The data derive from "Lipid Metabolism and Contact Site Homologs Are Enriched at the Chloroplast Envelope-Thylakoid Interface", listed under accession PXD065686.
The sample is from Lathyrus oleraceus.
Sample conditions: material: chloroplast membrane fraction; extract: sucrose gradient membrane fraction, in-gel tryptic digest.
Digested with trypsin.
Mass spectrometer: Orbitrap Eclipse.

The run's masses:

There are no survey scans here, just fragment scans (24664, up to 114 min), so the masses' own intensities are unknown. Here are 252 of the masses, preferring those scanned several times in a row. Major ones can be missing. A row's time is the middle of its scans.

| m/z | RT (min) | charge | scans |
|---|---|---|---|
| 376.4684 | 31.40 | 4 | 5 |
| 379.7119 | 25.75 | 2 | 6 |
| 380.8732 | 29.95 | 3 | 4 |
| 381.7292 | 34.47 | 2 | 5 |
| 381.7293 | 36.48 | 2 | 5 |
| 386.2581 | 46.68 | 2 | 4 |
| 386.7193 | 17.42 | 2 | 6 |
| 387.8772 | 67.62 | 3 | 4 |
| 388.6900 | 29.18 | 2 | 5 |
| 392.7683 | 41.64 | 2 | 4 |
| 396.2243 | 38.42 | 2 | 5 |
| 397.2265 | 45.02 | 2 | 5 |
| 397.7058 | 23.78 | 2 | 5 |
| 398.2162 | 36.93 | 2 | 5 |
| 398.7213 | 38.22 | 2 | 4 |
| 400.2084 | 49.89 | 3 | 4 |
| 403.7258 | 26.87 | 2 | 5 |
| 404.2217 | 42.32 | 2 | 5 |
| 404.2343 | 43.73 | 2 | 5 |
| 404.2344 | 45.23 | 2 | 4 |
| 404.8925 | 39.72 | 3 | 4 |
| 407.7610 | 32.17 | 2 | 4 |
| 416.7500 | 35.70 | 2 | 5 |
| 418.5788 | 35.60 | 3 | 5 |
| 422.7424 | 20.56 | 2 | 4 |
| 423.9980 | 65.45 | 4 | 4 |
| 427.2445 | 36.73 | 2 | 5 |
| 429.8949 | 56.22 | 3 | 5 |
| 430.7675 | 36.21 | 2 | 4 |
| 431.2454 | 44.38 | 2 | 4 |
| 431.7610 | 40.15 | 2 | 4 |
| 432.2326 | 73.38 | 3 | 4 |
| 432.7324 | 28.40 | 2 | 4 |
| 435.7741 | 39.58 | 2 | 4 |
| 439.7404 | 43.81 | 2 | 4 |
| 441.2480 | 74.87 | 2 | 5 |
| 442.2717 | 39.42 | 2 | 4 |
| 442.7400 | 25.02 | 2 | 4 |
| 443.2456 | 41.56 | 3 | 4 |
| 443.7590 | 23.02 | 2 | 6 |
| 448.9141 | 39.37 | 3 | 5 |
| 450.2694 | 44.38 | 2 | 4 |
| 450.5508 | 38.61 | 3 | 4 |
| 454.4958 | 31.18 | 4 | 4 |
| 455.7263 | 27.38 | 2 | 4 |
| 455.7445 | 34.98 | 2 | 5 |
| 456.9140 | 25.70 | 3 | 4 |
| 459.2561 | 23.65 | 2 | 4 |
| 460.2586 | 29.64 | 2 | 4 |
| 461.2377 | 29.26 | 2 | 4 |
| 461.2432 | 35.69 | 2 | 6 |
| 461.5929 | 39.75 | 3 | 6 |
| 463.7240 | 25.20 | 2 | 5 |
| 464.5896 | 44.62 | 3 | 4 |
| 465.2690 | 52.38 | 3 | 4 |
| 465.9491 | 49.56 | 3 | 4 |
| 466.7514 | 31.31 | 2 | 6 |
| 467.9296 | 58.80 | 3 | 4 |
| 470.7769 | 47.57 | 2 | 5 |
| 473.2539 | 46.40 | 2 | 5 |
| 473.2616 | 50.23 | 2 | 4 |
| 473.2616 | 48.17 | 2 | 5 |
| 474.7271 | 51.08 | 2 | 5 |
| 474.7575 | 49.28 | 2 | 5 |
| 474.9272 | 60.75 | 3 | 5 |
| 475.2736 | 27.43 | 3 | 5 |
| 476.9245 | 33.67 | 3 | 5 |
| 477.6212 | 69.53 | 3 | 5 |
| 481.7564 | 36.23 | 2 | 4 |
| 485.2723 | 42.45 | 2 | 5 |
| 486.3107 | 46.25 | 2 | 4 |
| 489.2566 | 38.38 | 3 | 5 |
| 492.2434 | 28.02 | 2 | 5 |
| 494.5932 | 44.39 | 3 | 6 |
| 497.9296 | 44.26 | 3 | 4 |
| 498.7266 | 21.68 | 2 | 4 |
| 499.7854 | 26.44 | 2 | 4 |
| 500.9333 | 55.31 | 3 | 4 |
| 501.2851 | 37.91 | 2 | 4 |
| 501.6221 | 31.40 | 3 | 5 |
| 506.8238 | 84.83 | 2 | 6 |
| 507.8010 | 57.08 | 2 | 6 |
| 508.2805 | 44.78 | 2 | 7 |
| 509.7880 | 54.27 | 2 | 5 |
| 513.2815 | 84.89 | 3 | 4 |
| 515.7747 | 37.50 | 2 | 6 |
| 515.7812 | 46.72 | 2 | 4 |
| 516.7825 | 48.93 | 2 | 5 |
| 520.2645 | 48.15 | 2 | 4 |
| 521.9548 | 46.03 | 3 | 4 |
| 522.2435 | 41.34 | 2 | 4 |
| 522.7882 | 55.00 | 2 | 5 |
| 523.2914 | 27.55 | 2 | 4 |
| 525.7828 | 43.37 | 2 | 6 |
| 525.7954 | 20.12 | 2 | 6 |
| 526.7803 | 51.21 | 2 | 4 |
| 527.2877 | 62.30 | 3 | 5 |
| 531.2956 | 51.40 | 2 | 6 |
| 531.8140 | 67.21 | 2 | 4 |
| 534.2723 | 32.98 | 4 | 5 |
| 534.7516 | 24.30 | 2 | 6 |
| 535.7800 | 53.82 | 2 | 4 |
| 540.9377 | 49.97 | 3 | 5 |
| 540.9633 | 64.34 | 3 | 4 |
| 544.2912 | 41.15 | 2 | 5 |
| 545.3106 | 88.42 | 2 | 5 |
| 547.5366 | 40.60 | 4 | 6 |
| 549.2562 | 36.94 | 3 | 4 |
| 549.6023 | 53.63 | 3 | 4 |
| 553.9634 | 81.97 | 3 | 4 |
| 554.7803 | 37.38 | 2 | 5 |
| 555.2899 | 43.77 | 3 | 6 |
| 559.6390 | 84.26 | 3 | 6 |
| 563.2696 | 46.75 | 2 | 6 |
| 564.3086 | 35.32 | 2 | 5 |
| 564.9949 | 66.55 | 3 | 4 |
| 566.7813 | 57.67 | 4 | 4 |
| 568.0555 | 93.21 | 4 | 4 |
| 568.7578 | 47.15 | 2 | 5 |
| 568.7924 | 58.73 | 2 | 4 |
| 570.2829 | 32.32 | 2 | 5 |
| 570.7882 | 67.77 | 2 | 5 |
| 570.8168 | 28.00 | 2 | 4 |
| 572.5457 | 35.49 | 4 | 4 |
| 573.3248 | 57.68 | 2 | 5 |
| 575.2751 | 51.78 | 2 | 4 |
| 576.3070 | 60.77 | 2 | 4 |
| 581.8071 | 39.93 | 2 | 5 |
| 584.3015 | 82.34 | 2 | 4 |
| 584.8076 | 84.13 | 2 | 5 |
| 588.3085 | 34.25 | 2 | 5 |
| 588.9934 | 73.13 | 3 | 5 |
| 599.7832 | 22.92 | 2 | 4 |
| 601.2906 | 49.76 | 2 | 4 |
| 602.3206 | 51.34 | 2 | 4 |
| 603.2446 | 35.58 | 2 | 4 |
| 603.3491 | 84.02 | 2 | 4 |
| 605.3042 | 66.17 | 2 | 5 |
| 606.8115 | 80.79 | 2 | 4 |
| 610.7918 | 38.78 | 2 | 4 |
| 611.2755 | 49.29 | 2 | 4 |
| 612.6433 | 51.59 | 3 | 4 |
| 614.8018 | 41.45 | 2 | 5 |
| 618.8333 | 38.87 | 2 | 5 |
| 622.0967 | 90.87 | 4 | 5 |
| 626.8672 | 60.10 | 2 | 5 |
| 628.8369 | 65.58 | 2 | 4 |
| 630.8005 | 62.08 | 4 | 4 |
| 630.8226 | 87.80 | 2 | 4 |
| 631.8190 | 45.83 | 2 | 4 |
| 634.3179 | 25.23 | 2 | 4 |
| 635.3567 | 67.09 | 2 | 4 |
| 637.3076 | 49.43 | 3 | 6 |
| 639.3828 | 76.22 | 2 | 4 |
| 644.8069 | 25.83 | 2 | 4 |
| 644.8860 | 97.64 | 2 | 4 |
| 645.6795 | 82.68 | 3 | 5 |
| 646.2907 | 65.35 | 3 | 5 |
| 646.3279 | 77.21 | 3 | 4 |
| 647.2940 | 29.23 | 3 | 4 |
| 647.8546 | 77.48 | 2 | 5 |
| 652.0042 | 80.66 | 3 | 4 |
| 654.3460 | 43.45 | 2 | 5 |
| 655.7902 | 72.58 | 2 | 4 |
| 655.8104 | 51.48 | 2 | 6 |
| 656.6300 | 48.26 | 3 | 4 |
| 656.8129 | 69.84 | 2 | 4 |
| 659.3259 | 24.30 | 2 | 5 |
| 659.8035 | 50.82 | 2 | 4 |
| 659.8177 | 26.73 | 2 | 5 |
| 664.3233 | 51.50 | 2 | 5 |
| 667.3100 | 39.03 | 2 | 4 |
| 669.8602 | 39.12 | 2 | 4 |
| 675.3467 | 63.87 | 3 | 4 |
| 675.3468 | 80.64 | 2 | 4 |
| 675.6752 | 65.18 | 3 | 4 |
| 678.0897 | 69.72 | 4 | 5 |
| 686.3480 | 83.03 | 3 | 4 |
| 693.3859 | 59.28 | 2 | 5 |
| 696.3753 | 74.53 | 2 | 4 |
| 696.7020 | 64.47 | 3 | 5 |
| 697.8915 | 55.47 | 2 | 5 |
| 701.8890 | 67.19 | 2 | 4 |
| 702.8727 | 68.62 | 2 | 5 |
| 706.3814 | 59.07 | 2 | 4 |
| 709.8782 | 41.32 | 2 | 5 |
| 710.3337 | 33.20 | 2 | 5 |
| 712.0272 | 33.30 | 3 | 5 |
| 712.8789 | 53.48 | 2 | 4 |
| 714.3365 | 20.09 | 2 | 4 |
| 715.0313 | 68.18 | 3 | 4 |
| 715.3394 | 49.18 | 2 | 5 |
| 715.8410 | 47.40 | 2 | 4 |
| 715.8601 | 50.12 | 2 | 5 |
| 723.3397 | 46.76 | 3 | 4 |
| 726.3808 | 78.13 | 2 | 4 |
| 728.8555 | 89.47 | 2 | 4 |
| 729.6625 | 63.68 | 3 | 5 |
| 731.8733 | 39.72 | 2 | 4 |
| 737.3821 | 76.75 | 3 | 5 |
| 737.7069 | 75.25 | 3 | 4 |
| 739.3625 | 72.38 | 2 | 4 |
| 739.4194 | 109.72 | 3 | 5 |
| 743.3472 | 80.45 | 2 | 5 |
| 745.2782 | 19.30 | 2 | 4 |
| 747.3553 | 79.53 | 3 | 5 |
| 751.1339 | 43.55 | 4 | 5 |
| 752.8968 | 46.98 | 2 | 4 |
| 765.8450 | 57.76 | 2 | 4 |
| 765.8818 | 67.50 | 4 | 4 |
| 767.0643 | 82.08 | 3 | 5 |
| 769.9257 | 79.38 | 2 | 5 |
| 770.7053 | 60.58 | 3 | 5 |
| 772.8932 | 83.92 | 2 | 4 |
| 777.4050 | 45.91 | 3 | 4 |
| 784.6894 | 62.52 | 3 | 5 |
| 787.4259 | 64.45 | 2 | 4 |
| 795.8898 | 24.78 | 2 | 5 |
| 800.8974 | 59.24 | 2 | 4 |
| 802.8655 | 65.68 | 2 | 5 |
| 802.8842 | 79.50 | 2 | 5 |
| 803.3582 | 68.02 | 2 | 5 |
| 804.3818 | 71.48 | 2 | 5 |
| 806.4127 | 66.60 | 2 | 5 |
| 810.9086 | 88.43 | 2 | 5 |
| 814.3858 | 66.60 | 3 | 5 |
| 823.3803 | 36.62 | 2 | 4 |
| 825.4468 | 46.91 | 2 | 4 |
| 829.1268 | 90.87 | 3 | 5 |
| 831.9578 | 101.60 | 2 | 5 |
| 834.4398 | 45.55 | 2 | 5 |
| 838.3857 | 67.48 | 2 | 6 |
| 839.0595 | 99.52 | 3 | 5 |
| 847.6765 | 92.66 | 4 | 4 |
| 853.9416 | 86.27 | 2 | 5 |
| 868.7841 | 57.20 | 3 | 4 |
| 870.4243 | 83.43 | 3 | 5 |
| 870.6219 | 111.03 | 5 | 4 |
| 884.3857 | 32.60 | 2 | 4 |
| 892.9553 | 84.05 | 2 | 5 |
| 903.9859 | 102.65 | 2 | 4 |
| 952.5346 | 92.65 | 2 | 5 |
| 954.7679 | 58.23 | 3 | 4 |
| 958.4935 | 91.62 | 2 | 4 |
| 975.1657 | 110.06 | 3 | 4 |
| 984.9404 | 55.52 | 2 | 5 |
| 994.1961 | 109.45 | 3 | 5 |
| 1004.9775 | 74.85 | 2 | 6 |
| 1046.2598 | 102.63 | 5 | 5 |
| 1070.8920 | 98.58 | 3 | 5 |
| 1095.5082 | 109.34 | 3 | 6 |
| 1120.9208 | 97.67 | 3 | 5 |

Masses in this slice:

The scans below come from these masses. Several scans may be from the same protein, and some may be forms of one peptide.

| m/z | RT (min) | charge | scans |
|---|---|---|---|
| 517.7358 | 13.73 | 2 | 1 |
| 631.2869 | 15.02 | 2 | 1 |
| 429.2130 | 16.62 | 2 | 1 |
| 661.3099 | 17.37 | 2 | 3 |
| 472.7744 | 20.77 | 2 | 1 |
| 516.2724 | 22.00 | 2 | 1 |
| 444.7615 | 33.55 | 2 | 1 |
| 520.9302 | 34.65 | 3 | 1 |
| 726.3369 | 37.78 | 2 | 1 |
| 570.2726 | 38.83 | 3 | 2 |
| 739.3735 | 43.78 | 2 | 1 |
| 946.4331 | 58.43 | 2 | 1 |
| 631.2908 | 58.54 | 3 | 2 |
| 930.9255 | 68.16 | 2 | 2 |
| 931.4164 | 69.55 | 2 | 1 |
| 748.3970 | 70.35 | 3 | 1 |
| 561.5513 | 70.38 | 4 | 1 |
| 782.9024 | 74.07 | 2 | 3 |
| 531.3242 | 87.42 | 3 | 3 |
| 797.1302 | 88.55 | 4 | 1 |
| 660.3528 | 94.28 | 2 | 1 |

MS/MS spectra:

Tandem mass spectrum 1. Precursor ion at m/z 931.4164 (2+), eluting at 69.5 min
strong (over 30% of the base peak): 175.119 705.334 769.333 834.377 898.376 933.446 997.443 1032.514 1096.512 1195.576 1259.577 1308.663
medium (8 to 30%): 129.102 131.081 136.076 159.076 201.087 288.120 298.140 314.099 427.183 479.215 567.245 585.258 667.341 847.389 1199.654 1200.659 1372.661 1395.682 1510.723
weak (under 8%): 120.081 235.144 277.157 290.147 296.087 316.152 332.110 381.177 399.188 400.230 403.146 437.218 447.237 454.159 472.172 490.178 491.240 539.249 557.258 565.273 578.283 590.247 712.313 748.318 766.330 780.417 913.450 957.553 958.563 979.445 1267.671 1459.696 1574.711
Explained peaks: {"y1+ +R": 175.12, "y2+ +D": 290.15, "y3+ +F": 437.22, "y4+ +Q": 565.27, "y5+ +M(ox)": 712.31, "y6+ +G": 769.33, "y7+ +E": 898.38, "y8+ +V": 997.44, "y9+ +V": 1096.51, "y10+ +Y": 1259.58, "y11+ +L": 1372.66, "y12+ +S": 1459.70, "y13+ +N(deam)": 1574.71, "b2+ +SA": 159.08, "b3+ +E": 288.12, "b4+ +N(deam)": 403.15, "b5+ +S": 490.18, "b7+ +LY": 766.33, "y6-CH4SO+": 705.33, "y7-CH4SO+": 834.38, "y8-CH4SO+": 933.45, "y8-H2O+": 979.45, "y9-CH4SO+": 1032.51, "y10-CH4SO+": 1195.58, "y11-CH4SO+": 1308.66, "y13-CH4SO+": 1510.72, "b5-H2O+": 472.17, "b6-H2O+": 585.26, "b7-H2O+": 748.32, "b8-H2O+": 847.39, "a2+": 131.08, "internal AE": 201.09, "internal LY": 277.16, "internal N(deam)SL-H2O": 298.14, "internal EN(deam)S-H2O": 314.10, "internal N(deam)SL": 316.15, "internal EN(deam)S": 332.11, "internal N(deam)SLY": 479.22, "immonium F": 120.08, "immonium Y": 136.08}
Likeliest peptide: SAEN(deam)SLYVVEGM(ox)QFDR (99%)
Source protein: RuBisCO large subunit-binding protein subunit beta, chloroplastic (P08927)

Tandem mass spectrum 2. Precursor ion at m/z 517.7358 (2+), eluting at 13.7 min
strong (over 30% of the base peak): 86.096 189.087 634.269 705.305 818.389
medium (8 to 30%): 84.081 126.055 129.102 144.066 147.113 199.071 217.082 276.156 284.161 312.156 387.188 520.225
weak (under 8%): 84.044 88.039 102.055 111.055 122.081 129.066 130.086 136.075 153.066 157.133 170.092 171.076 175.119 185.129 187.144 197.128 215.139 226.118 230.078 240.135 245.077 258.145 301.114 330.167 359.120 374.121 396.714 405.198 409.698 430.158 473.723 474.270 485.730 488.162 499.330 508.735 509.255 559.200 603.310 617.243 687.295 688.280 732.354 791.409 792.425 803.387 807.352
Explained peaks: {"y1+ +K": 147.11, "y2+ +E": 276.16, "y3+ +E": 405.20, "y4+ +D": 520.23, "y5+ +N": 634.27, "y6+ +A": 705.31, "y7+ +L": 818.39, "y7++": 409.70, "b2+ +DT": 217.08, "b3+ +L": 330.17, "y1-H2O+": 129.10, "y1-NH3+": 130.09, "y2-H2O+": 258.15, "y3-H2O+": 387.19, "y5-NH3+": 617.24, "y6-H2O+": 687.30, "y6-NH3+": 688.28, "b2-H2O+": 199.07, "b3-H2O+": 312.16, "a1+": 88.04, "a2+": 189.09, "prec-H2O++": 508.74, "internal LA-CO": 157.13, "internal LA": 185.13, "internal TL-CO": 187.14, "internal TL-H2O": 197.13, "internal TL": 215.14, "internal ND": 230.08, "internal DE": 245.08, "internal AND": 301.11, "internal NDE": 359.12, "internal DEE": 374.12, "internal ANDE": 430.16, "internal NDEE": 488.16, "immonium E-H2O": 84.04, "immonium K-NH3": 84.08, "immonium L/I": 86.10, "immonium E": 102.06}
Likeliest peptide: DTLANDEEK (99%)
Source protein: RuBisCO large subunit-binding protein subunit beta, chloroplastic (P08927)

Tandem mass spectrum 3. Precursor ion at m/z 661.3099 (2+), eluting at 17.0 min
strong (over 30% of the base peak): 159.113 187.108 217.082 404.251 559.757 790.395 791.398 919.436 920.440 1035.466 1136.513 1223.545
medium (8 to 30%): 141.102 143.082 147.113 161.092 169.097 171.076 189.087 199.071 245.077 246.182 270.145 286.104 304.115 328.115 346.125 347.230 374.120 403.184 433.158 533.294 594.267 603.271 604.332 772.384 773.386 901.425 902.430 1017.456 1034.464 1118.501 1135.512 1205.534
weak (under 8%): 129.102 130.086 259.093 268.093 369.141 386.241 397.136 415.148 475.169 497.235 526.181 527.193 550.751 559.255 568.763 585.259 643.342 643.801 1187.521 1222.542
Explained peaks: {"y1+ +K": 147.11, "y2+ +V": 246.18, "y3+ +T": 347.23, "y4+ +G": 404.25, "y5+ +E": 533.29, "y6+ +A": 604.33, "y8+ +EG": 790.40, "y9+ +E": 919.44, "y10+ +D": 1034.46, "y11+ +T": 1135.51, "y12+ +S": 1222.54, "b2+ +VS": 187.11, "b4+ +TD": 403.18, "y1-H2O+": 129.10, "y1-NH3+": 130.09, "y4-H2O+": 386.24, "y7-H2O+": 643.34, "y8-H2O+": 772.38, "y9-H2O+": 901.43, "y11-H2O++": 559.26, "b2-H2O+": 169.10, "b3-H2O+": 270.15, "a2+": 159.11, "internal ST-CO": 161.09, "internal ST-H2O": 171.08, "internal ST": 189.09, "internal TD-H2O": 199.07, "internal TD": 217.08, "internal DE": 245.08, "internal EE": 259.09, "internal STD-H2O": 286.10, "internal STD": 304.12, "internal TDE-H2O": 328.12, "internal TDE": 346.13, "internal DEE": 374.12, "internal STDE": 433.16, "internal TDEE": 475.17}
Likeliest peptide: VSTDEEGAEGTVK (99%)
Source protein: Omega-3 fatty acid desaturase (KIW84_076713, A0A9D4VX86)

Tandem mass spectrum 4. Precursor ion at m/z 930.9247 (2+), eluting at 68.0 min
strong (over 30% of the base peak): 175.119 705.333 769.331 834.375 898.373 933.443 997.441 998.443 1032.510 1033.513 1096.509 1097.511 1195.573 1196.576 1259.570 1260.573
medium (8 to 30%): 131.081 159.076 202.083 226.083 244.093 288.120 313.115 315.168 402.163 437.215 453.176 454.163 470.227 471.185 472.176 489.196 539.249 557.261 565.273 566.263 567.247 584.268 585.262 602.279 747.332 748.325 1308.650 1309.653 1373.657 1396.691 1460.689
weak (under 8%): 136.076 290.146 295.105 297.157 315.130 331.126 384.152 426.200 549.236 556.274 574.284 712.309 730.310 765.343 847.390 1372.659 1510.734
Against scan 1, the neutral mass is about 0.98 Da lighter. Recurring here: scan 1's y4+, y5+, y6+, y7+, y8+, y9+, y10+ and y11+. Moved by the same mass: that scan's b4+ to 402.16, b5+ to 489.20, b7+ to 765.34.
Explained peaks: {"y1+ +R": 175.12, "y2+ +D": 290.15, "y3+ +F": 437.22, "y4+ +Q": 565.27, "y5+ +M(ox)": 712.31, "y6+ +G": 769.33, "y7+ +E": 898.37, "y8+ +V": 997.44, "y9+ +V": 1096.51, "y10+ +Y": 1259.57, "y11+ +L": 1372.66, "b2+ +SA": 159.08, "b3+ +E": 288.12, "b4+ +N": 402.16, "b5+ +S": 489.20, "b6+ +L": 602.28, "b7+ +Y": 765.34, "y6-CH4SO+": 705.33, "y7-CH4SO+": 834.38, "y8-CH4SO+": 933.44, "y9-CH4SO+": 1032.51, "y10-CH4SO+": 1195.57, "b4-H2O+": 384.15, "b5-H2O+": 471.19, "b6-H2O+": 584.27, "b7-H2O+": 747.33, "b8-NH3+": 847.39, "a2+": 131.08, "a6+": 574.28, "internal NSL-H2O": 297.16, "internal ENS-H2O": 313.12, "internal AEN": 315.13, "internal NSL": 315.17, "internal ENS": 331.13, "immonium Y": 136.08, "y8+ M+1": 998.44, "y9-CH4SO+ M+1": 1033.51}
Likeliest peptide: SAENSLYVVEGM(ox)QFDR (99%)
Source protein: RuBisCO large subunit-binding protein subunit beta, chloroplastic (P08927)

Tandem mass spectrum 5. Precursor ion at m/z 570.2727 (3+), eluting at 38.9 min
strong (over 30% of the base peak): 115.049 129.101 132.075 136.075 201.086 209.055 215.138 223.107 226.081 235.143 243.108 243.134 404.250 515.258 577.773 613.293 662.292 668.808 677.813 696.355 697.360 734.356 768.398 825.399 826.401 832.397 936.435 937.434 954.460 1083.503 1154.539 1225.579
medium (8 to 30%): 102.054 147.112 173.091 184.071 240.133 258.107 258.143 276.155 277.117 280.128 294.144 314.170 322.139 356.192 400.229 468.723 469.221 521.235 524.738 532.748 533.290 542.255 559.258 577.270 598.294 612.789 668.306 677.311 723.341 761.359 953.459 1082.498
Explained peaks: {"y1+ +K": 147.11, "y2+ +E": 276.16, "y3+ +K": 404.25, "y4+ +E": 533.29, "y5+ +Y": 696.36, "y6+ +E": 825.40, "y7+ +Q": 953.46, "y8+ +E": 1082.50, "y9++ +A": 577.27, "y10++ +A": 612.79, "y11++ +E": 677.31, "b2+ +NQ": 243.11, "b3+ +I": 356.19, "y1-H2O+": 129.10, "y2-H2O+": 258.14, "y7-NH3+": 936.44, "y7-NH3++": 468.72, "y8-H2O++": 532.75, "y11-H2O++": 668.31, "b2-NH3+": 226.08, "internal IEA": 314.17, "immonium E": 102.05, "immonium Y": 136.08, "y7-NH3++ M+1": 469.22, "y7-NH3+ M+1": 937.43}
Likeliest peptide: NQIEAAEQEYEKEK (99%)
Source protein: RuBisCO large subunit-binding protein subunit beta, chloroplastic (P08927)
Probable co-eluting peptide: SYASNNELAVM(ox)PQDR (3+, m/z 570.93): b3+ 322.14, y4+ 515.26, y5+ 662.29, y6+ 761.36, y7+ 832.40

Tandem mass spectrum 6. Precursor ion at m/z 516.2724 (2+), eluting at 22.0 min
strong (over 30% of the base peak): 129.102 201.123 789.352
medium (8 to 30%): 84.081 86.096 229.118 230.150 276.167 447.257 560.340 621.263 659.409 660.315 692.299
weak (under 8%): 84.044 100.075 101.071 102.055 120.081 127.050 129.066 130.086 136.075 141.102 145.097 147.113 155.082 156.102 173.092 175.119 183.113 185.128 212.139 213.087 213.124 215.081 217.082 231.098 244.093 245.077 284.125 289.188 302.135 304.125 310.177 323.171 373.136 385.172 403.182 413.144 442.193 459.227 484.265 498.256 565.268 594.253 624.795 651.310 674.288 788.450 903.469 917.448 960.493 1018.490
Explained peaks: {"y1+ +K": 147.11, "y3+ +AA": 289.19, "y5+ +GT": 447.26, "y6+ +L": 560.34, "y7+ +V": 659.41, "y8+ +E": 788.45, "y9+ +N(deam)": 903.47, "y10+ +G": 960.49, "b2+ +AG": 129.07, "b3+ +N(deam)": 244.09, "b4+ +E": 373.14, "y1-H2O+": 129.10, "y1-NH3+": 130.09, "y2-NH3+": 201.12, "a2+": 101.07, "immonium E-H2O": 84.04, "immonium K-NH3": 84.08, "immonium L/I": 86.10, "immonium E": 102.06}
Likeliest peptide: AGN(deam)EVLGTAAK (99%)
Source protein: a variant or close relative of RuBisCO large subunit-binding protein subunit beta, chloroplastic (P08927)

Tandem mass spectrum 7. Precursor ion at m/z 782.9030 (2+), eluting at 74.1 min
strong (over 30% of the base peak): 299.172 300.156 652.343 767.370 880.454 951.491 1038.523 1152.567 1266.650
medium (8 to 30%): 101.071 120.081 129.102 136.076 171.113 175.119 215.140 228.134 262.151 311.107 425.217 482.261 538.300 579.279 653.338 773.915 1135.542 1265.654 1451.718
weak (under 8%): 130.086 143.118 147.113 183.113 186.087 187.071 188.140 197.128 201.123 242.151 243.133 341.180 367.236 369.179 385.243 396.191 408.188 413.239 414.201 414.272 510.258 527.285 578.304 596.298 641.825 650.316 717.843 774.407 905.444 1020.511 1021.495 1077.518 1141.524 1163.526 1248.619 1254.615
Explained peaks: no assignments
Likeliest peptide: no confident match

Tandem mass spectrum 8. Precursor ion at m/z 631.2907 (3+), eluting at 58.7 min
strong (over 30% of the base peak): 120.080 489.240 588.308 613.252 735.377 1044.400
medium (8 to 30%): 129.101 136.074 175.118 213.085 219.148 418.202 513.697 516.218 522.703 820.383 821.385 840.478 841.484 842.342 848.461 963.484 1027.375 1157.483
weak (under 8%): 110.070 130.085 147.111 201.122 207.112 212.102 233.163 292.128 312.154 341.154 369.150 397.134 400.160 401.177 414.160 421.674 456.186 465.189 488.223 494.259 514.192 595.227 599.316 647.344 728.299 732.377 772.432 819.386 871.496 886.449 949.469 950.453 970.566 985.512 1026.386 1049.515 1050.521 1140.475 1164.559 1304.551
Explained peaks: {"y1+ +R": 175.12, "y3+ +NE": 418.20, "y4+ +A": 489.24, "y5+ +V": 588.31, "y6+ +F": 735.38, "y7+ +L": 848.46, "y8+ +D": 963.48, "y9+ +S": 1050.52, "y10+ +N": 1164.56, "b4+": 369.15, "b5+ +F": 516.22, "b7+ +DP": 728.30, "b8+ +N": 842.34, "b8++": 421.67, "b9++ +S": 465.19, "b10+ +D": 1044.40, "b10++": 522.70, "b11+ +L": 1157.48, "b12+ +F": 1304.55, "y3-NH3+": 401.18, "b9-H2O++": 456.19, "b10-H2O+": 1026.39, "b10-NH3+": 1027.38, "b10-H2O++": 513.70, "b10-NH3++": 514.19, "a4+": 341.15, "a5+": 488.22, "internal PN": 212.10, "internal DP": 213.09, "internal HFD": 400.16, "internal DPNS": 414.16, "immonium H": 110.07, "immonium F": 120.08}
Likeliest peptide: SGSHFDPNSDLFVANER (99%)
Source protein: Omega-3 fatty acid desaturase (KIW84_076713, A0A9D4VX86)

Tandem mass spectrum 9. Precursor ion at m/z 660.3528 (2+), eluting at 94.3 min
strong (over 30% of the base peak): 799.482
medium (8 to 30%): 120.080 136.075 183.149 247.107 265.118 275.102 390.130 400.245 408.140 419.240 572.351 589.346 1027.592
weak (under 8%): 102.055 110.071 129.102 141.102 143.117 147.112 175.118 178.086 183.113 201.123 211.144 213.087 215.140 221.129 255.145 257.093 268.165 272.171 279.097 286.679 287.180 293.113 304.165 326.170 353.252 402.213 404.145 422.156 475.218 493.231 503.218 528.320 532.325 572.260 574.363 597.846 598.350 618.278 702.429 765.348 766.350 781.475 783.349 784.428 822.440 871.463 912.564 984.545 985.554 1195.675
Explained peaks: {"y1+ +R": 175.12, "y2+ +P": 272.17, "y3+ +F": 419.24, "y4+ +I": 532.33, "y5+ +G": 589.35, "y6+ +I": 702.43, "y7+ +P": 799.48, "y7++": 400.25, "y8+ +L": 912.56, "y9+ +D": 1027.59, "b2+ +EY": 293.11, "b3+ +D": 408.14, "b5+ +LP": 618.28, "y2-NH3+": 255.15, "y3-NH3+": 402.21, "b2-H2O+": 275.10, "b3-H2O+": 390.13, "b4-H2O+": 503.22, "a1+": 102.06, "a2+": 265.12, "internal LP-CO": 183.15, "internal LP": 211.14, "internal PIG": 268.17, "internal YD": 279.10, "internal DLP": 326.17, "internal PIGIF": 528.32, "immonium F": 120.08, "immonium Y": 136.08}
Likeliest peptide: EYDLPIGIFPR (99%)
Source protein: DUF538 family protein (KIW84_076771, A0A9D4W032)

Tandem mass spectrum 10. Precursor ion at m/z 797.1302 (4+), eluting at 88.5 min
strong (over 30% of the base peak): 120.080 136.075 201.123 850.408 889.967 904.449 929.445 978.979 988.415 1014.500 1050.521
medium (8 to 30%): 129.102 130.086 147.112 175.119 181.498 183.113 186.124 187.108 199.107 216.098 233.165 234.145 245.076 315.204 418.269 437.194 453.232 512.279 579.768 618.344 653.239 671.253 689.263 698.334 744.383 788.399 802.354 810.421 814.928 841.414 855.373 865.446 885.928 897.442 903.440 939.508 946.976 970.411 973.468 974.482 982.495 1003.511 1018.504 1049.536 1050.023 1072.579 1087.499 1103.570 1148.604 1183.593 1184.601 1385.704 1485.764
Explained peaks: {"y1+ +K": 147.11, "y2+ +S": 234.15, "y4+ +AL": 418.27, "y6+ +AE": 618.34, "y10+": 1049.54, "y11+ +V": 1148.60, "y16++": 850.41, "y17++ +A": 885.93, "y18++ +S": 929.45, "y19++ +V": 978.98, "y20++ +A": 1014.50, "y21++ +A": 1050.02, "b6+": 689.26, "b7+ +L": 802.35, "b9+ +AD": 988.42, "b10+ +V": 1087.50, "y1-H2O+": 129.10, "y1-NH3+": 130.09, "y16-H2O++": 841.41, "y18-CH4SO++": 897.44, "y19-CH4SO++": 946.98, "y20-CH4SO++": 982.50, "y24-H2O++": 1183.59, "b6-H2O+": 671.25, "b8-H2O+": 855.37, "b9-H2O+": 970.41, "a2+": 201.12, "internal VS": 187.11, "internal SAG": 216.10, "internal ED": 245.08, "y21++ M+1": 1050.52}
Likeliest peptide: EVEDSELADVAAVSAGNNHEVGNM(ox)IAEALSK (99%)
Source protein: RuBisCO large subunit-binding protein subunit beta, chloroplastic (P08927)

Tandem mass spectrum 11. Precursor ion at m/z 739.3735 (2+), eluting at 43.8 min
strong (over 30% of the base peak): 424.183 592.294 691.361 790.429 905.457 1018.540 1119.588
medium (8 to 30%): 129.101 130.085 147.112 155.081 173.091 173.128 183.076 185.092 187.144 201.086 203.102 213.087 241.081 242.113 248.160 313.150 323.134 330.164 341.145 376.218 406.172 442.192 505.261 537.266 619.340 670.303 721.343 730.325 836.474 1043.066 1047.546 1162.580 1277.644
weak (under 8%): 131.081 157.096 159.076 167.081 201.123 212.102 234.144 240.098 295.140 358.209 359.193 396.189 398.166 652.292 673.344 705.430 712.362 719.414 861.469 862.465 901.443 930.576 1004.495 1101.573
Explained peaks: {"y1+ +K": 147.11, "y2+ +T": 248.16, "y3+ +Q": 376.22, "y4+ +E": 505.26, "y5+ +S": 592.29, "y6+ +V": 691.36, "y7+ +V": 790.43, "y8+ +D": 905.46, "y9+ +L": 1018.54, "y10+ +T": 1119.59, "b2+ +EA": 201.09, "y1-H2O+": 129.10, "y1-NH3+": 130.09, "y3-H2O+": 358.21, "y3-NH3+": 359.19, "y6-H2O+": 673.34, "y10-H2O+": 1101.57, "b2-H2O+": 183.08, "b3-H2O+": 240.10, "b4-H2O+": 341.15, "b5-H2O+": 442.19, "b7-H2O+": 670.30, "a2+": 173.09, "internal GT-CO": 131.08, "internal GT": 159.08, "internal TT-H2O": 185.09, "internal TT": 203.10, "internal TLD": 330.16}
Likeliest peptide: EAGTTLDVVSEQTK (99%)
Source protein: Triose-phosphate isomerase (KIW84_033043, A0A9D4XZL2)

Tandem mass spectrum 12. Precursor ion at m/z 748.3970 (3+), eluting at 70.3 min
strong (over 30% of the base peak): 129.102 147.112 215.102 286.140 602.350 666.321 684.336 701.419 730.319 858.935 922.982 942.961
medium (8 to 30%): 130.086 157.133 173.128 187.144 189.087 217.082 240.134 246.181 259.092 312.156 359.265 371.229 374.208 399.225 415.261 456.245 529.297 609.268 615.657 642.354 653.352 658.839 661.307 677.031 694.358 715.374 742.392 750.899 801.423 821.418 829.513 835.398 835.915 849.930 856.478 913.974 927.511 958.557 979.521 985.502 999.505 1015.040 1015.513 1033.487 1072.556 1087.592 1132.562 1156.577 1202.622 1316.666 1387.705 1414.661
Explained peaks: {"y1+ +K": 147.11, "y2+ +V": 246.18, "y3+ +I": 359.27, "y6+ +GAD": 602.35, "y7+ +V": 701.42, "y8+ +K": 829.51, "y8++": 415.26, "y9+ +E": 958.56, "y10+ +E": 1087.59, "y11+ +D": 1202.62, "y12+ +N": 1316.67, "y12++": 658.84, "y13+ +A": 1387.71, "y13++": 694.36, "y14++ +L": 750.90, "y15++ +T": 801.42, "y16++ +D": 858.94, "y17++ +K": 922.98, "y18++ +I": 979.52, "y18+++": 653.35, "y19++ +A": 1015.04, "y19+++": 677.03, "y20++ +D": 1072.56, "y20+++": 715.37, "b2+ +VD": 215.10, "b3+ +A": 286.14, "b4+ +I": 399.23, "b8+": 856.48, "b9+ +A": 927.51, "b11+ +ND": 1156.58, "b13+ +EE": 1414.66, "b15++ +KV": 821.42, "b16++ +G": 849.93, "b18++ +AD": 942.96, "b19++ +I": 999.51, "y1-H2O+": 129.10, "y1-NH3+": 130.09, "y17-H2O++": 913.97, "a4+": 371.23, "prec-H2O+++": 742.39, "internal DT-CO": 189.09, "internal DT": 217.08, "internal EE": 259.09}
Likeliest peptide: VDAIKDTLANDEEKVGADIVK (99%)
Source protein: RuBisCO large subunit-binding protein subunit beta, chloroplastic (P08927)

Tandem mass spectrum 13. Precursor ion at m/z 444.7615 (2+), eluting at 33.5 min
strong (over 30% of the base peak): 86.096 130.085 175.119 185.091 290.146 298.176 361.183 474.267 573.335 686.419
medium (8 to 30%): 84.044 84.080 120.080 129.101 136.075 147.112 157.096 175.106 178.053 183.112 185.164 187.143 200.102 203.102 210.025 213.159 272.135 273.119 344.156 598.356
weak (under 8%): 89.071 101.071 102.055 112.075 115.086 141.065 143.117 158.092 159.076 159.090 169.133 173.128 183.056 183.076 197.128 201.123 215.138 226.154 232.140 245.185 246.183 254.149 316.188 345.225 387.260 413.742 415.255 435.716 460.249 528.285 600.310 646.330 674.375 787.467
Explained peaks: {"y1+ +R": 175.12, "y2+ +G": 232.14, "y3+ +L": 345.23, "y4+ +E": 474.27, "y5+ +V": 573.34, "y6+ +L": 686.42, "y7+ +T": 787.47, "b2+ +TT": 203.10, "b3+ +L": 316.19, "b4+ +V": 415.26, "y1-NH3+": 158.09, "b2-H2O+": 185.09, "b3-H2O+": 298.18, "a2+": 175.11, "a4+": 387.26, "internal LV-CO": 185.16, "internal TL-CO": 187.14, "internal TL-H2O": 197.13, "internal LV": 213.16, "internal TL": 215.14, "immonium E-H2O": 84.04, "immonium L/I": 86.10, "immonium E": 102.06}
Likeliest peptide: TTLVELGR (99%)
Source protein: Ethylene receptor (KIW84_076225, A0A9D5A0W9)

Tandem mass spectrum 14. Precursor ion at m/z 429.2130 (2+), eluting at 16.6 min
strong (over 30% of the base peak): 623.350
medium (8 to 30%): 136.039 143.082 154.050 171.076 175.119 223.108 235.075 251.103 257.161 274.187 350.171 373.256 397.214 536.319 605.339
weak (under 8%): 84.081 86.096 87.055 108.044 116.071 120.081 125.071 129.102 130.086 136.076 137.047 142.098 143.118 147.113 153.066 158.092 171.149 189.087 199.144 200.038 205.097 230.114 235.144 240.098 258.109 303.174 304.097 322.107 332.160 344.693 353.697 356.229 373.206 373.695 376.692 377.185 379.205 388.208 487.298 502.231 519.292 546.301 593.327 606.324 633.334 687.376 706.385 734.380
Explained peaks: {"y1+ +R": 175.12, "y2+ +V": 274.19, "y3+ +V": 373.26, "y4+ +Y": 536.32, "y5+ +S": 623.35, "b2+ +SM(ox)": 235.08, "b3+ +S": 322.11, "y1-NH3+": 158.09, "y2-NH3+": 257.16, "y3-NH3+": 356.23, "y4-NH3+": 519.29, "y5-H2O+": 605.34, "y5-NH3+": 606.32, "y5-H2O++": 303.17, "y6-CH4SO+": 706.39, "y6-H2O++": 376.69, "y6-NH3++": 377.19, "b2-CH4SO+": 171.08, "b3-CH4SO+": 258.11, "b3-H2O+": 304.10, "prec-CH4SO++": 397.21, "internal VV-CO": 171.15, "internal VV": 199.14, "internal SY-CO": 223.11, "internal SY": 251.10, "internal SYV-H2O": 332.16, "internal SYV": 350.17, "immonium Y": 136.08}
Likeliest peptide: SM(ox)SYVVR (99%)
Source protein: Omega-3 fatty acid desaturase (KIW84_076713, A0A9D4VX86)

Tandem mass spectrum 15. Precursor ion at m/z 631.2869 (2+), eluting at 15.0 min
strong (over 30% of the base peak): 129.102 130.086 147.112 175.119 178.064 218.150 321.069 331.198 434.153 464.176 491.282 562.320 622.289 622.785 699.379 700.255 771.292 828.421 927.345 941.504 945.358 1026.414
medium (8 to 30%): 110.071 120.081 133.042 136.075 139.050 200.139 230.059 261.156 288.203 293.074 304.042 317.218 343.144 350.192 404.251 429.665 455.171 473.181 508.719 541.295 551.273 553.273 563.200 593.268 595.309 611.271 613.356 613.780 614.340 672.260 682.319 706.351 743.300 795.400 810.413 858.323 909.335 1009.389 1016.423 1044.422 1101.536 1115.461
Explained peaks: {"y1+ +K": 147.11, "y2+ +A": 218.15, "y3+ +V": 317.22, "y4+ +S": 404.25, "y5+ +S": 491.28, "y6+ +A": 562.32, "y7+ +H": 699.38, "y7++": 350.19, "y8+ +E": 828.42, "y9+ +L": 941.50, "y10+ +C(cam)": 1101.54, "y10++": 551.27, "b2+ +C(cam)C(cam)": 321.07, "b3+ +L": 434.15, "b4+ +E": 563.20, "b5+ +H": 700.26, "b6+ +A": 771.29, "b7+ +S": 858.32, "b7++": 429.67, "b8+ +S": 945.36, "b8++": 473.18, "b9+ +V": 1044.42, "b10+ +A": 1115.46, "y1-H2O+": 129.10, "y1-NH3+": 130.09, "y2-H2O+": 200.14, "y8-H2O+": 810.41, "b8-H2O+": 927.35, "b8-H2O++": 464.18, "b9-H2O+": 1026.41, "a1+": 133.04, "a2+": 293.07, "a5+": 672.26, "a6+": 743.30, "a9+": 1016.42, "immonium H": 110.07}
Likeliest peptide: C(cam)C(cam)LEHASSVAK (99%)
Source protein: RuBisCO large subunit-binding protein subunit beta, chloroplastic (P08927)

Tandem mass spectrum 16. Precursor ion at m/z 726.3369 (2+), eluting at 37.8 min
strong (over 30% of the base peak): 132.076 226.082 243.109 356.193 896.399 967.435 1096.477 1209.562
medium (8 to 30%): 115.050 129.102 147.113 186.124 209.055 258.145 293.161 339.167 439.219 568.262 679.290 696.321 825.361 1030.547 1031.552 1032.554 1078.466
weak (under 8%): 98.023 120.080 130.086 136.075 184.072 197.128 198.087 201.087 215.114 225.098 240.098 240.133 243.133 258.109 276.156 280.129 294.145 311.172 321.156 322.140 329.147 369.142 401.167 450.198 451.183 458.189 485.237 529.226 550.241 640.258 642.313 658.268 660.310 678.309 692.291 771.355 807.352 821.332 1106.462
Relative to scan 5, this peptide measures about 257.14 Da lighter. Recurring here: scan 5's b2+, b3+, y1+ and y2+. Shifted by that mass: that scan's y5+ to 439.22 (y3+ here), y6+ to 568.26 (y4+ here), y7+ to 696.32 (y5+ here), y8+ to 825.36 (y6+ here).
Explained peaks: {"y1+ +K": 147.11, "y2+ +E": 276.16, "y3+ +Y": 439.22, "y4+ +E": 568.26, "y5+ +Q": 696.32, "y6+ +E": 825.36, "y7+ +A": 896.40, "y8+ +A": 967.44, "y9+ +E": 1096.48, "y10+ +I": 1209.56, "b2+ +NQ": 243.11, "b3+ +I": 356.19, "b4+ +E": 485.24, "y1-H2O+": 129.10, "y1-NH3+": 130.09, "y2-H2O+": 258.15, "y5-H2O+": 678.31, "y5-NH3+": 679.29, "y6-H2O+": 807.35, "y9-H2O+": 1078.47, "y11-H2O++": 660.31, "b2-H2O+": 225.10, "b2-NH3+": 226.08, "b3-NH3+": 339.17, "a2+": 215.11, "internal EA": 201.09, "internal EQ-H2O": 240.10, "internal IE": 243.13, "internal EQ": 258.11, "internal AEQ": 329.15, "internal EAAE": 401.17, "internal AEQE": 458.19, "immonium Y": 136.08}
Likeliest peptide: NQIEAAEQEYEK (99%)
Source protein: RuBisCO large subunit-binding protein subunit beta, chloroplastic (P08927)

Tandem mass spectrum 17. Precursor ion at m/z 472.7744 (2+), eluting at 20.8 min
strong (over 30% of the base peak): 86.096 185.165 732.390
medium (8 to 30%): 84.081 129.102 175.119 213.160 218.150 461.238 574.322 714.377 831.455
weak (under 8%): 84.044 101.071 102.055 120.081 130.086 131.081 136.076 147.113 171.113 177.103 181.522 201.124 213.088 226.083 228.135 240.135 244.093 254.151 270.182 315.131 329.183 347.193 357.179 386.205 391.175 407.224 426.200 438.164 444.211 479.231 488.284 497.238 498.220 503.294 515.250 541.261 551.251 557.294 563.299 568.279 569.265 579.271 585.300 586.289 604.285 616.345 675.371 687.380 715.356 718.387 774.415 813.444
Explained peaks: {"y1+ +K": 147.11, "y2+ +A": 218.15, "y3+ +E": 347.19, "y4+ +N": 461.24, "y5+ +L": 574.32, "y6+ +T": 675.37, "y7+ +G": 732.39, "y8+ +V": 831.46, "b2+ +IV": 213.16, "b3+ +G": 270.18, "y1-H2O+": 129.10, "y1-NH3+": 130.09, "y2-NH3+": 201.12, "y3-H2O+": 329.18, "y4-NH3+": 444.21, "y5-NH3+": 557.29, "y7-H2O+": 714.38, "y8-H2O+": 813.44, "y8-H2O++": 407.22, "a2+": 185.17, "internal NE-H2O": 226.08, "internal LN": 228.14, "internal NE": 244.09, "internal NEA": 315.13, "internal LNE": 357.18, "internal GTLN": 386.21, "immonium E-H2O": 84.04, "immonium K-NH3": 84.08, "immonium L/I": 86.10, "immonium E": 102.06}
Likeliest peptide: IVGTLNEAK (99%)
Source protein: Triose-phosphate isomerase (KIW84_033043, A0A9D4XZL2)

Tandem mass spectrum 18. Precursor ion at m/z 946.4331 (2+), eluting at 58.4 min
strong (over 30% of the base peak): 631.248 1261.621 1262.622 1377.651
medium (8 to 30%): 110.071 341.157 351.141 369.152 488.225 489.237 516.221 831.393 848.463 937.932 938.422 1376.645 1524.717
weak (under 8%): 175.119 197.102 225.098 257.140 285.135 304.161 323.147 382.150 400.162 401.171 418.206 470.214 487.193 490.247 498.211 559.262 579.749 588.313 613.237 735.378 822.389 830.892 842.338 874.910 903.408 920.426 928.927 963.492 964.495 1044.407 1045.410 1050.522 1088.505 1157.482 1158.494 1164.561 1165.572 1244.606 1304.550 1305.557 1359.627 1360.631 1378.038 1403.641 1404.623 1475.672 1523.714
Same neutral mass as scan 8, in a different charge state and at about the same time. The peaks in common include that scan's y3+, y4+, y5+, y6+, y7+, y8+, y9+ and y10+.
Explained peaks: {"y1+ +R": 175.12, "y2+ +E": 304.16, "y3+ +N": 418.21, "y4+ +A": 489.24, "y5+ +V": 588.31, "y6+ +F": 735.38, "y7+ +L": 848.46, "y8+ +D": 963.49, "y9+ +S": 1050.52, "y10+ +N": 1164.56, "y11+ +P": 1261.62, "y12+ +D": 1376.65, "y13+ +F": 1523.71, "y14++ +H": 830.89, "b4+": 369.15, "b5+ +F": 516.22, "b6+ +D": 631.25, "b8+ +PN": 842.34, "b10+ +SD": 1044.41, "b11+ +L": 1157.48, "b12+ +F": 1304.55, "b13+ +V": 1403.64, "y11-NH3+": 1244.61, "y12-NH3+": 1359.63, "y14-NH3++": 822.39, "b4-H2O+": 351.14, "b5-H2O+": 498.21, "b6-H2O+": 613.24, "a4+": 341.16, "a5+": 488.23, "prec-NH3++": 937.93, "internal SH-CO": 197.10, "internal SH": 225.10, "internal HF-CO": 257.14, "internal HF": 285.14, "internal HFD": 400.16, "internal SHFD": 487.19, "immonium H": 110.07, "y10+ M+1": 1165.57, "y12-NH3+ M+1": 1360.63}
Likeliest peptide: SGSHFDPNSDLFVANER (99%)
Source protein: Omega-3 fatty acid desaturase (KIW84_076713, A0A9D4VX86)

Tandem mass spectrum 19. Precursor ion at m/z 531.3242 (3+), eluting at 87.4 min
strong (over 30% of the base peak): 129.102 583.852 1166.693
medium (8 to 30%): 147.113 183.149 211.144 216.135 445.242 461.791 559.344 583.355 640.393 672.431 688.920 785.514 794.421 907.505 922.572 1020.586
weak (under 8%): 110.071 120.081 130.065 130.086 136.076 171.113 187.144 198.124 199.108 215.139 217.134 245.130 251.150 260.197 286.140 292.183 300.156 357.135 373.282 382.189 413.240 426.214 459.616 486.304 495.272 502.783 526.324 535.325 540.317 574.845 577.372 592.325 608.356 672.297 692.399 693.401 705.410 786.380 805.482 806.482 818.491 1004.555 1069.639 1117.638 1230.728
Explained peaks: {"y1+ +K": 147.11, "y2+ +I": 260.20, "y3+ +L": 373.28, "y3++": 187.14, "y5+ +GE": 559.34, "y6+ +I": 672.43, "y7+ +L": 785.51, "y8+ +H": 922.57, "y8++": 461.79, "y9+ +F": 1069.64, "y9++": 535.33, "y10+ +P": 1166.69, "y10++": 583.85, "y11++ +L": 640.39, "y12++ +P": 688.92, "y12+++": 459.62, "b2+ +SK": 216.14, "y1-H2O+": 129.10, "y1-NH3+": 130.09, "y9-H2O++": 526.32, "y10-H2O++": 574.85, "b2-H2O+": 198.12, "b2-NH3+": 199.11, "internal IG": 171.11, "internal PL-CO": 183.15, "internal PL": 211.14, "internal PF-CO": 217.13, "internal PF": 245.13, "internal HL": 251.15, "internal IGE": 300.16, "internal PFH": 382.19, "internal LIGE": 413.24, "internal LPFH": 495.27, "internal PLPFH": 592.33, "internal PFHLI": 608.36, "internal PLPFHL": 705.41, "immonium H": 110.07, "immonium F": 120.08}
Likeliest peptide: SKPLPFHLIGELIK (99%)
Source protein: Omega-3 fatty acid desaturase (KIW84_076713, A0A9D4VX86)

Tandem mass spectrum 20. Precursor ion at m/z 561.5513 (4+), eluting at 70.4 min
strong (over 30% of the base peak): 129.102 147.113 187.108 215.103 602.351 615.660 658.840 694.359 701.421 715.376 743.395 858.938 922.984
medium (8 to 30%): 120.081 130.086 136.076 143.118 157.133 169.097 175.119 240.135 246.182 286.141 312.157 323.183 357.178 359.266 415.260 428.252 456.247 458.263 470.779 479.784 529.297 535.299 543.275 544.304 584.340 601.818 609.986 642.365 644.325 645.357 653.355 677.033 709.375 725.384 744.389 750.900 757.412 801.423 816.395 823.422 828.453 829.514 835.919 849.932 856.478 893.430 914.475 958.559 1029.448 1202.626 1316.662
Same neutral mass as scan 12, at another charge and at about the same time. Recurring here: that scan's y13++, y14++, y15++, y16++, y17++, y18+++, y19+++ and y20+++.
Explained peaks: {"y1+ +K": 147.11, "y2+ +V": 246.18, "y3+ +I": 359.27, "y6+ +GAD": 602.35, "y7+ +V": 701.42, "y8+ +K": 829.51, "y8++": 415.26, "y9+ +E": 958.56, "y9++": 479.78, "y10++ +E": 544.30, "y11+ +D": 1202.63, "y11++": 601.82, "y12+ +N": 1316.66, "y12++": 658.84, "y13++ +A": 694.36, "y14++ +L": 750.90, "y15++ +T": 801.42, "y16++ +D": 858.94, "y17++ +K": 922.98, "y17+++": 615.66, "y18+++ +I": 653.36, "y19+++ +A": 677.03, "y20+++ +D": 715.38, "b2+ +VD": 215.10, "b3+ +A": 286.14, "b7+": 743.40, "b8+ +L": 856.48, "b16++": 849.93, "y1-H2O+": 129.10, "y1-NH3+": 130.09, "y6-H2O+": 584.34, "y9-H2O++": 470.78, "y10-H2O++": 535.30, "y17-NH3++": 914.48, "b7-H2O+": 725.38, "a2+": 187.11, "internal GADI": 357.18, "internal DAIK": 428.25, "internal IKDT": 458.26}
Likeliest peptide: VDAIKDTLANDEEKVGADIVK (99%)
Source protein: RuBisCO large subunit-binding protein subunit beta, chloroplastic (P08927)

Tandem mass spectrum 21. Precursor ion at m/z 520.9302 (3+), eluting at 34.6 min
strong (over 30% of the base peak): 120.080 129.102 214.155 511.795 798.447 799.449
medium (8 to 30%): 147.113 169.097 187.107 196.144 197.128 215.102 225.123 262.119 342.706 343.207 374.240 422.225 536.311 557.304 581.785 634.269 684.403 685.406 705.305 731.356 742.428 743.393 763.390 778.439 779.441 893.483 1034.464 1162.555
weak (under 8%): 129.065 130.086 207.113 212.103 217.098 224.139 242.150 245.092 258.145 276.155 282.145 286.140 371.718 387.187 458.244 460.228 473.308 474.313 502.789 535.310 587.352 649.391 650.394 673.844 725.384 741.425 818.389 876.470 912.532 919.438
Relative to scan 2, this peptide measures about 526.31 Da heavier. Recurring here: that scan's y1+, y2+, y5+, y6+ and y7+. Shifted by that mass: that scan's b2+ to 743.39 (b7+ here).
Explained peaks: {"y1+ +K": 147.11, "y2+ +E": 276.16, "y5+ +NDE": 634.27, "y6+ +A": 705.31, "y7+ +L": 818.39, "y8+ +T": 919.44, "y9+ +D": 1034.46, "y10+ +K": 1162.56, "y10++": 581.79, "y12++ +AI": 673.84, "y13++ +D": 731.36, "b2+ +VD": 215.10, "b3+ +A": 286.14, "b7+": 743.39, "y1-H2O+": 129.10, "y1-NH3+": 130.09, "y3-H2O+": 387.19, "b7-H2O+": 725.38, "a2+": 187.11, "a3+": 258.15}
Likeliest peptide: VDAIKDTLANDEEK (99%)
Source protein: RuBisCO large subunit-binding protein subunit beta, chloroplastic (P08927)
Probable co-eluting peptide: QIGGPNVGGLK (2+, m/z 520.30): b2+ 242.15, y4+ 374.24, y5+ 473.31, y6+ 587.35, y7+ 684.40, y8+ 741.43, y9+ 798.45, b10+ 893.48

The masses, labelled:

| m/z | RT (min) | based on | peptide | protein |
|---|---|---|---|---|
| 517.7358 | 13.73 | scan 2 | DTLANDEEK | RuBisCO large subunit-binding protein subunit beta, chloroplastic (P08927) |
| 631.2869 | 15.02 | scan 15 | C(cam)C(cam)LEHASSVAK | RuBisCO large subunit-binding protein subunit beta, chloroplastic (P08927) |
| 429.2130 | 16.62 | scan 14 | SM(ox)SYVVR | Omega-3 fatty acid desaturase (A0A9D4VX86) |
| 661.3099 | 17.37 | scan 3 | VSTDEEGAEGTVK | Omega-3 fatty acid desaturase (A0A9D4VX86) |
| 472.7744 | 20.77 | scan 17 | IVGTLNEAK | Triose-phosphate isomerase (A0A9D4XZL2) |
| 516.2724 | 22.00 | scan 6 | AGN(deam)EVLGTAAK | a variant or close relative of RuBisCO large subunit-binding protein subunit beta, chloroplastic (P08927) |
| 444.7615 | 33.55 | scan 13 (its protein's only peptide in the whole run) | TTLVELGR | Ethylene receptor (A0A9D5A0W9) (rests on one peptide) |
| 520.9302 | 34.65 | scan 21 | VDAIKDTLANDEEK | RuBisCO large subunit-binding protein subunit beta, chloroplastic (P08927) |
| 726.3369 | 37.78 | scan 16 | NQIEAAEQEYEK | RuBisCO large subunit-binding protein subunit beta, chloroplastic (P08927) |
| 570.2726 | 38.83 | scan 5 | NQIEAAEQEYEKEK | RuBisCO large subunit-binding protein subunit beta, chloroplastic (P08927) |
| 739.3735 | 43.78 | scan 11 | EAGTTLDVVSEQTK | Triose-phosphate isomerase (A0A9D4XZL2) |
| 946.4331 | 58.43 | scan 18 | SGSHFDPNSDLFVANER | Omega-3 fatty acid desaturase (A0A9D4VX86) |
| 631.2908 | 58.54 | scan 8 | SGSHFDPNSDLFVANER | Omega-3 fatty acid desaturase (A0A9D4VX86) |
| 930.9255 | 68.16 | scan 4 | SAENSLYVVEGM(ox)QFDR | RuBisCO large subunit-binding protein subunit beta, chloroplastic (P08927) |
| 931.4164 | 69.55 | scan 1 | SAEN(deam)SLYVVEGM(ox)QFDR | RuBisCO large subunit-binding protein subunit beta, chloroplastic (P08927) |
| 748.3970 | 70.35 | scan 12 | VDAIKDTLANDEEKVGADIVK | RuBisCO large subunit-binding protein subunit beta, chloroplastic (P08927) |
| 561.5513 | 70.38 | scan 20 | VDAIKDTLANDEEKVGADIVK | RuBisCO large subunit-binding protein subunit beta, chloroplastic (P08927) |
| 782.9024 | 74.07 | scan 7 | unknown | - |
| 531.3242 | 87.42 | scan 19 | SKPLPFHLIGELIK | Omega-3 fatty acid desaturase (A0A9D4VX86) |
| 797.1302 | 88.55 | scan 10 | EVEDSELADVAAVSAGNNHEVGNM(ox)IAEALSK | RuBisCO large subunit-binding protein subunit beta, chloroplastic (P08927) |
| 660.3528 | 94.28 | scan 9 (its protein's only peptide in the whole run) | EYDLPIGIFPR | DUF538 family protein (A0A9D4W032) (rests on one peptide) |

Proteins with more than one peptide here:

- Scans 1, 2, 4, 5, 6, 10, 12, 15, 16, 20 and 21: 9 peptides of RuBisCO large subunit-binding protein subunit beta, chloroplastic (P08927) or of its close relatives.
- Scans 3, 8, 14, 18 and 19: 4 peptides of Omega-3 fatty acid desaturase (KIW84_076713, A0A9D4VX86). These scans cover residues 65-77, 111-117, 250-266 and 395-408 of its 438 residues.
- Scans 11 and 17: 2 peptides of Triose-phosphate isomerase (KIW84_033043, A0A9D4XZL2). These scans cover residues 23-31 and 136-149 of its 259 residues.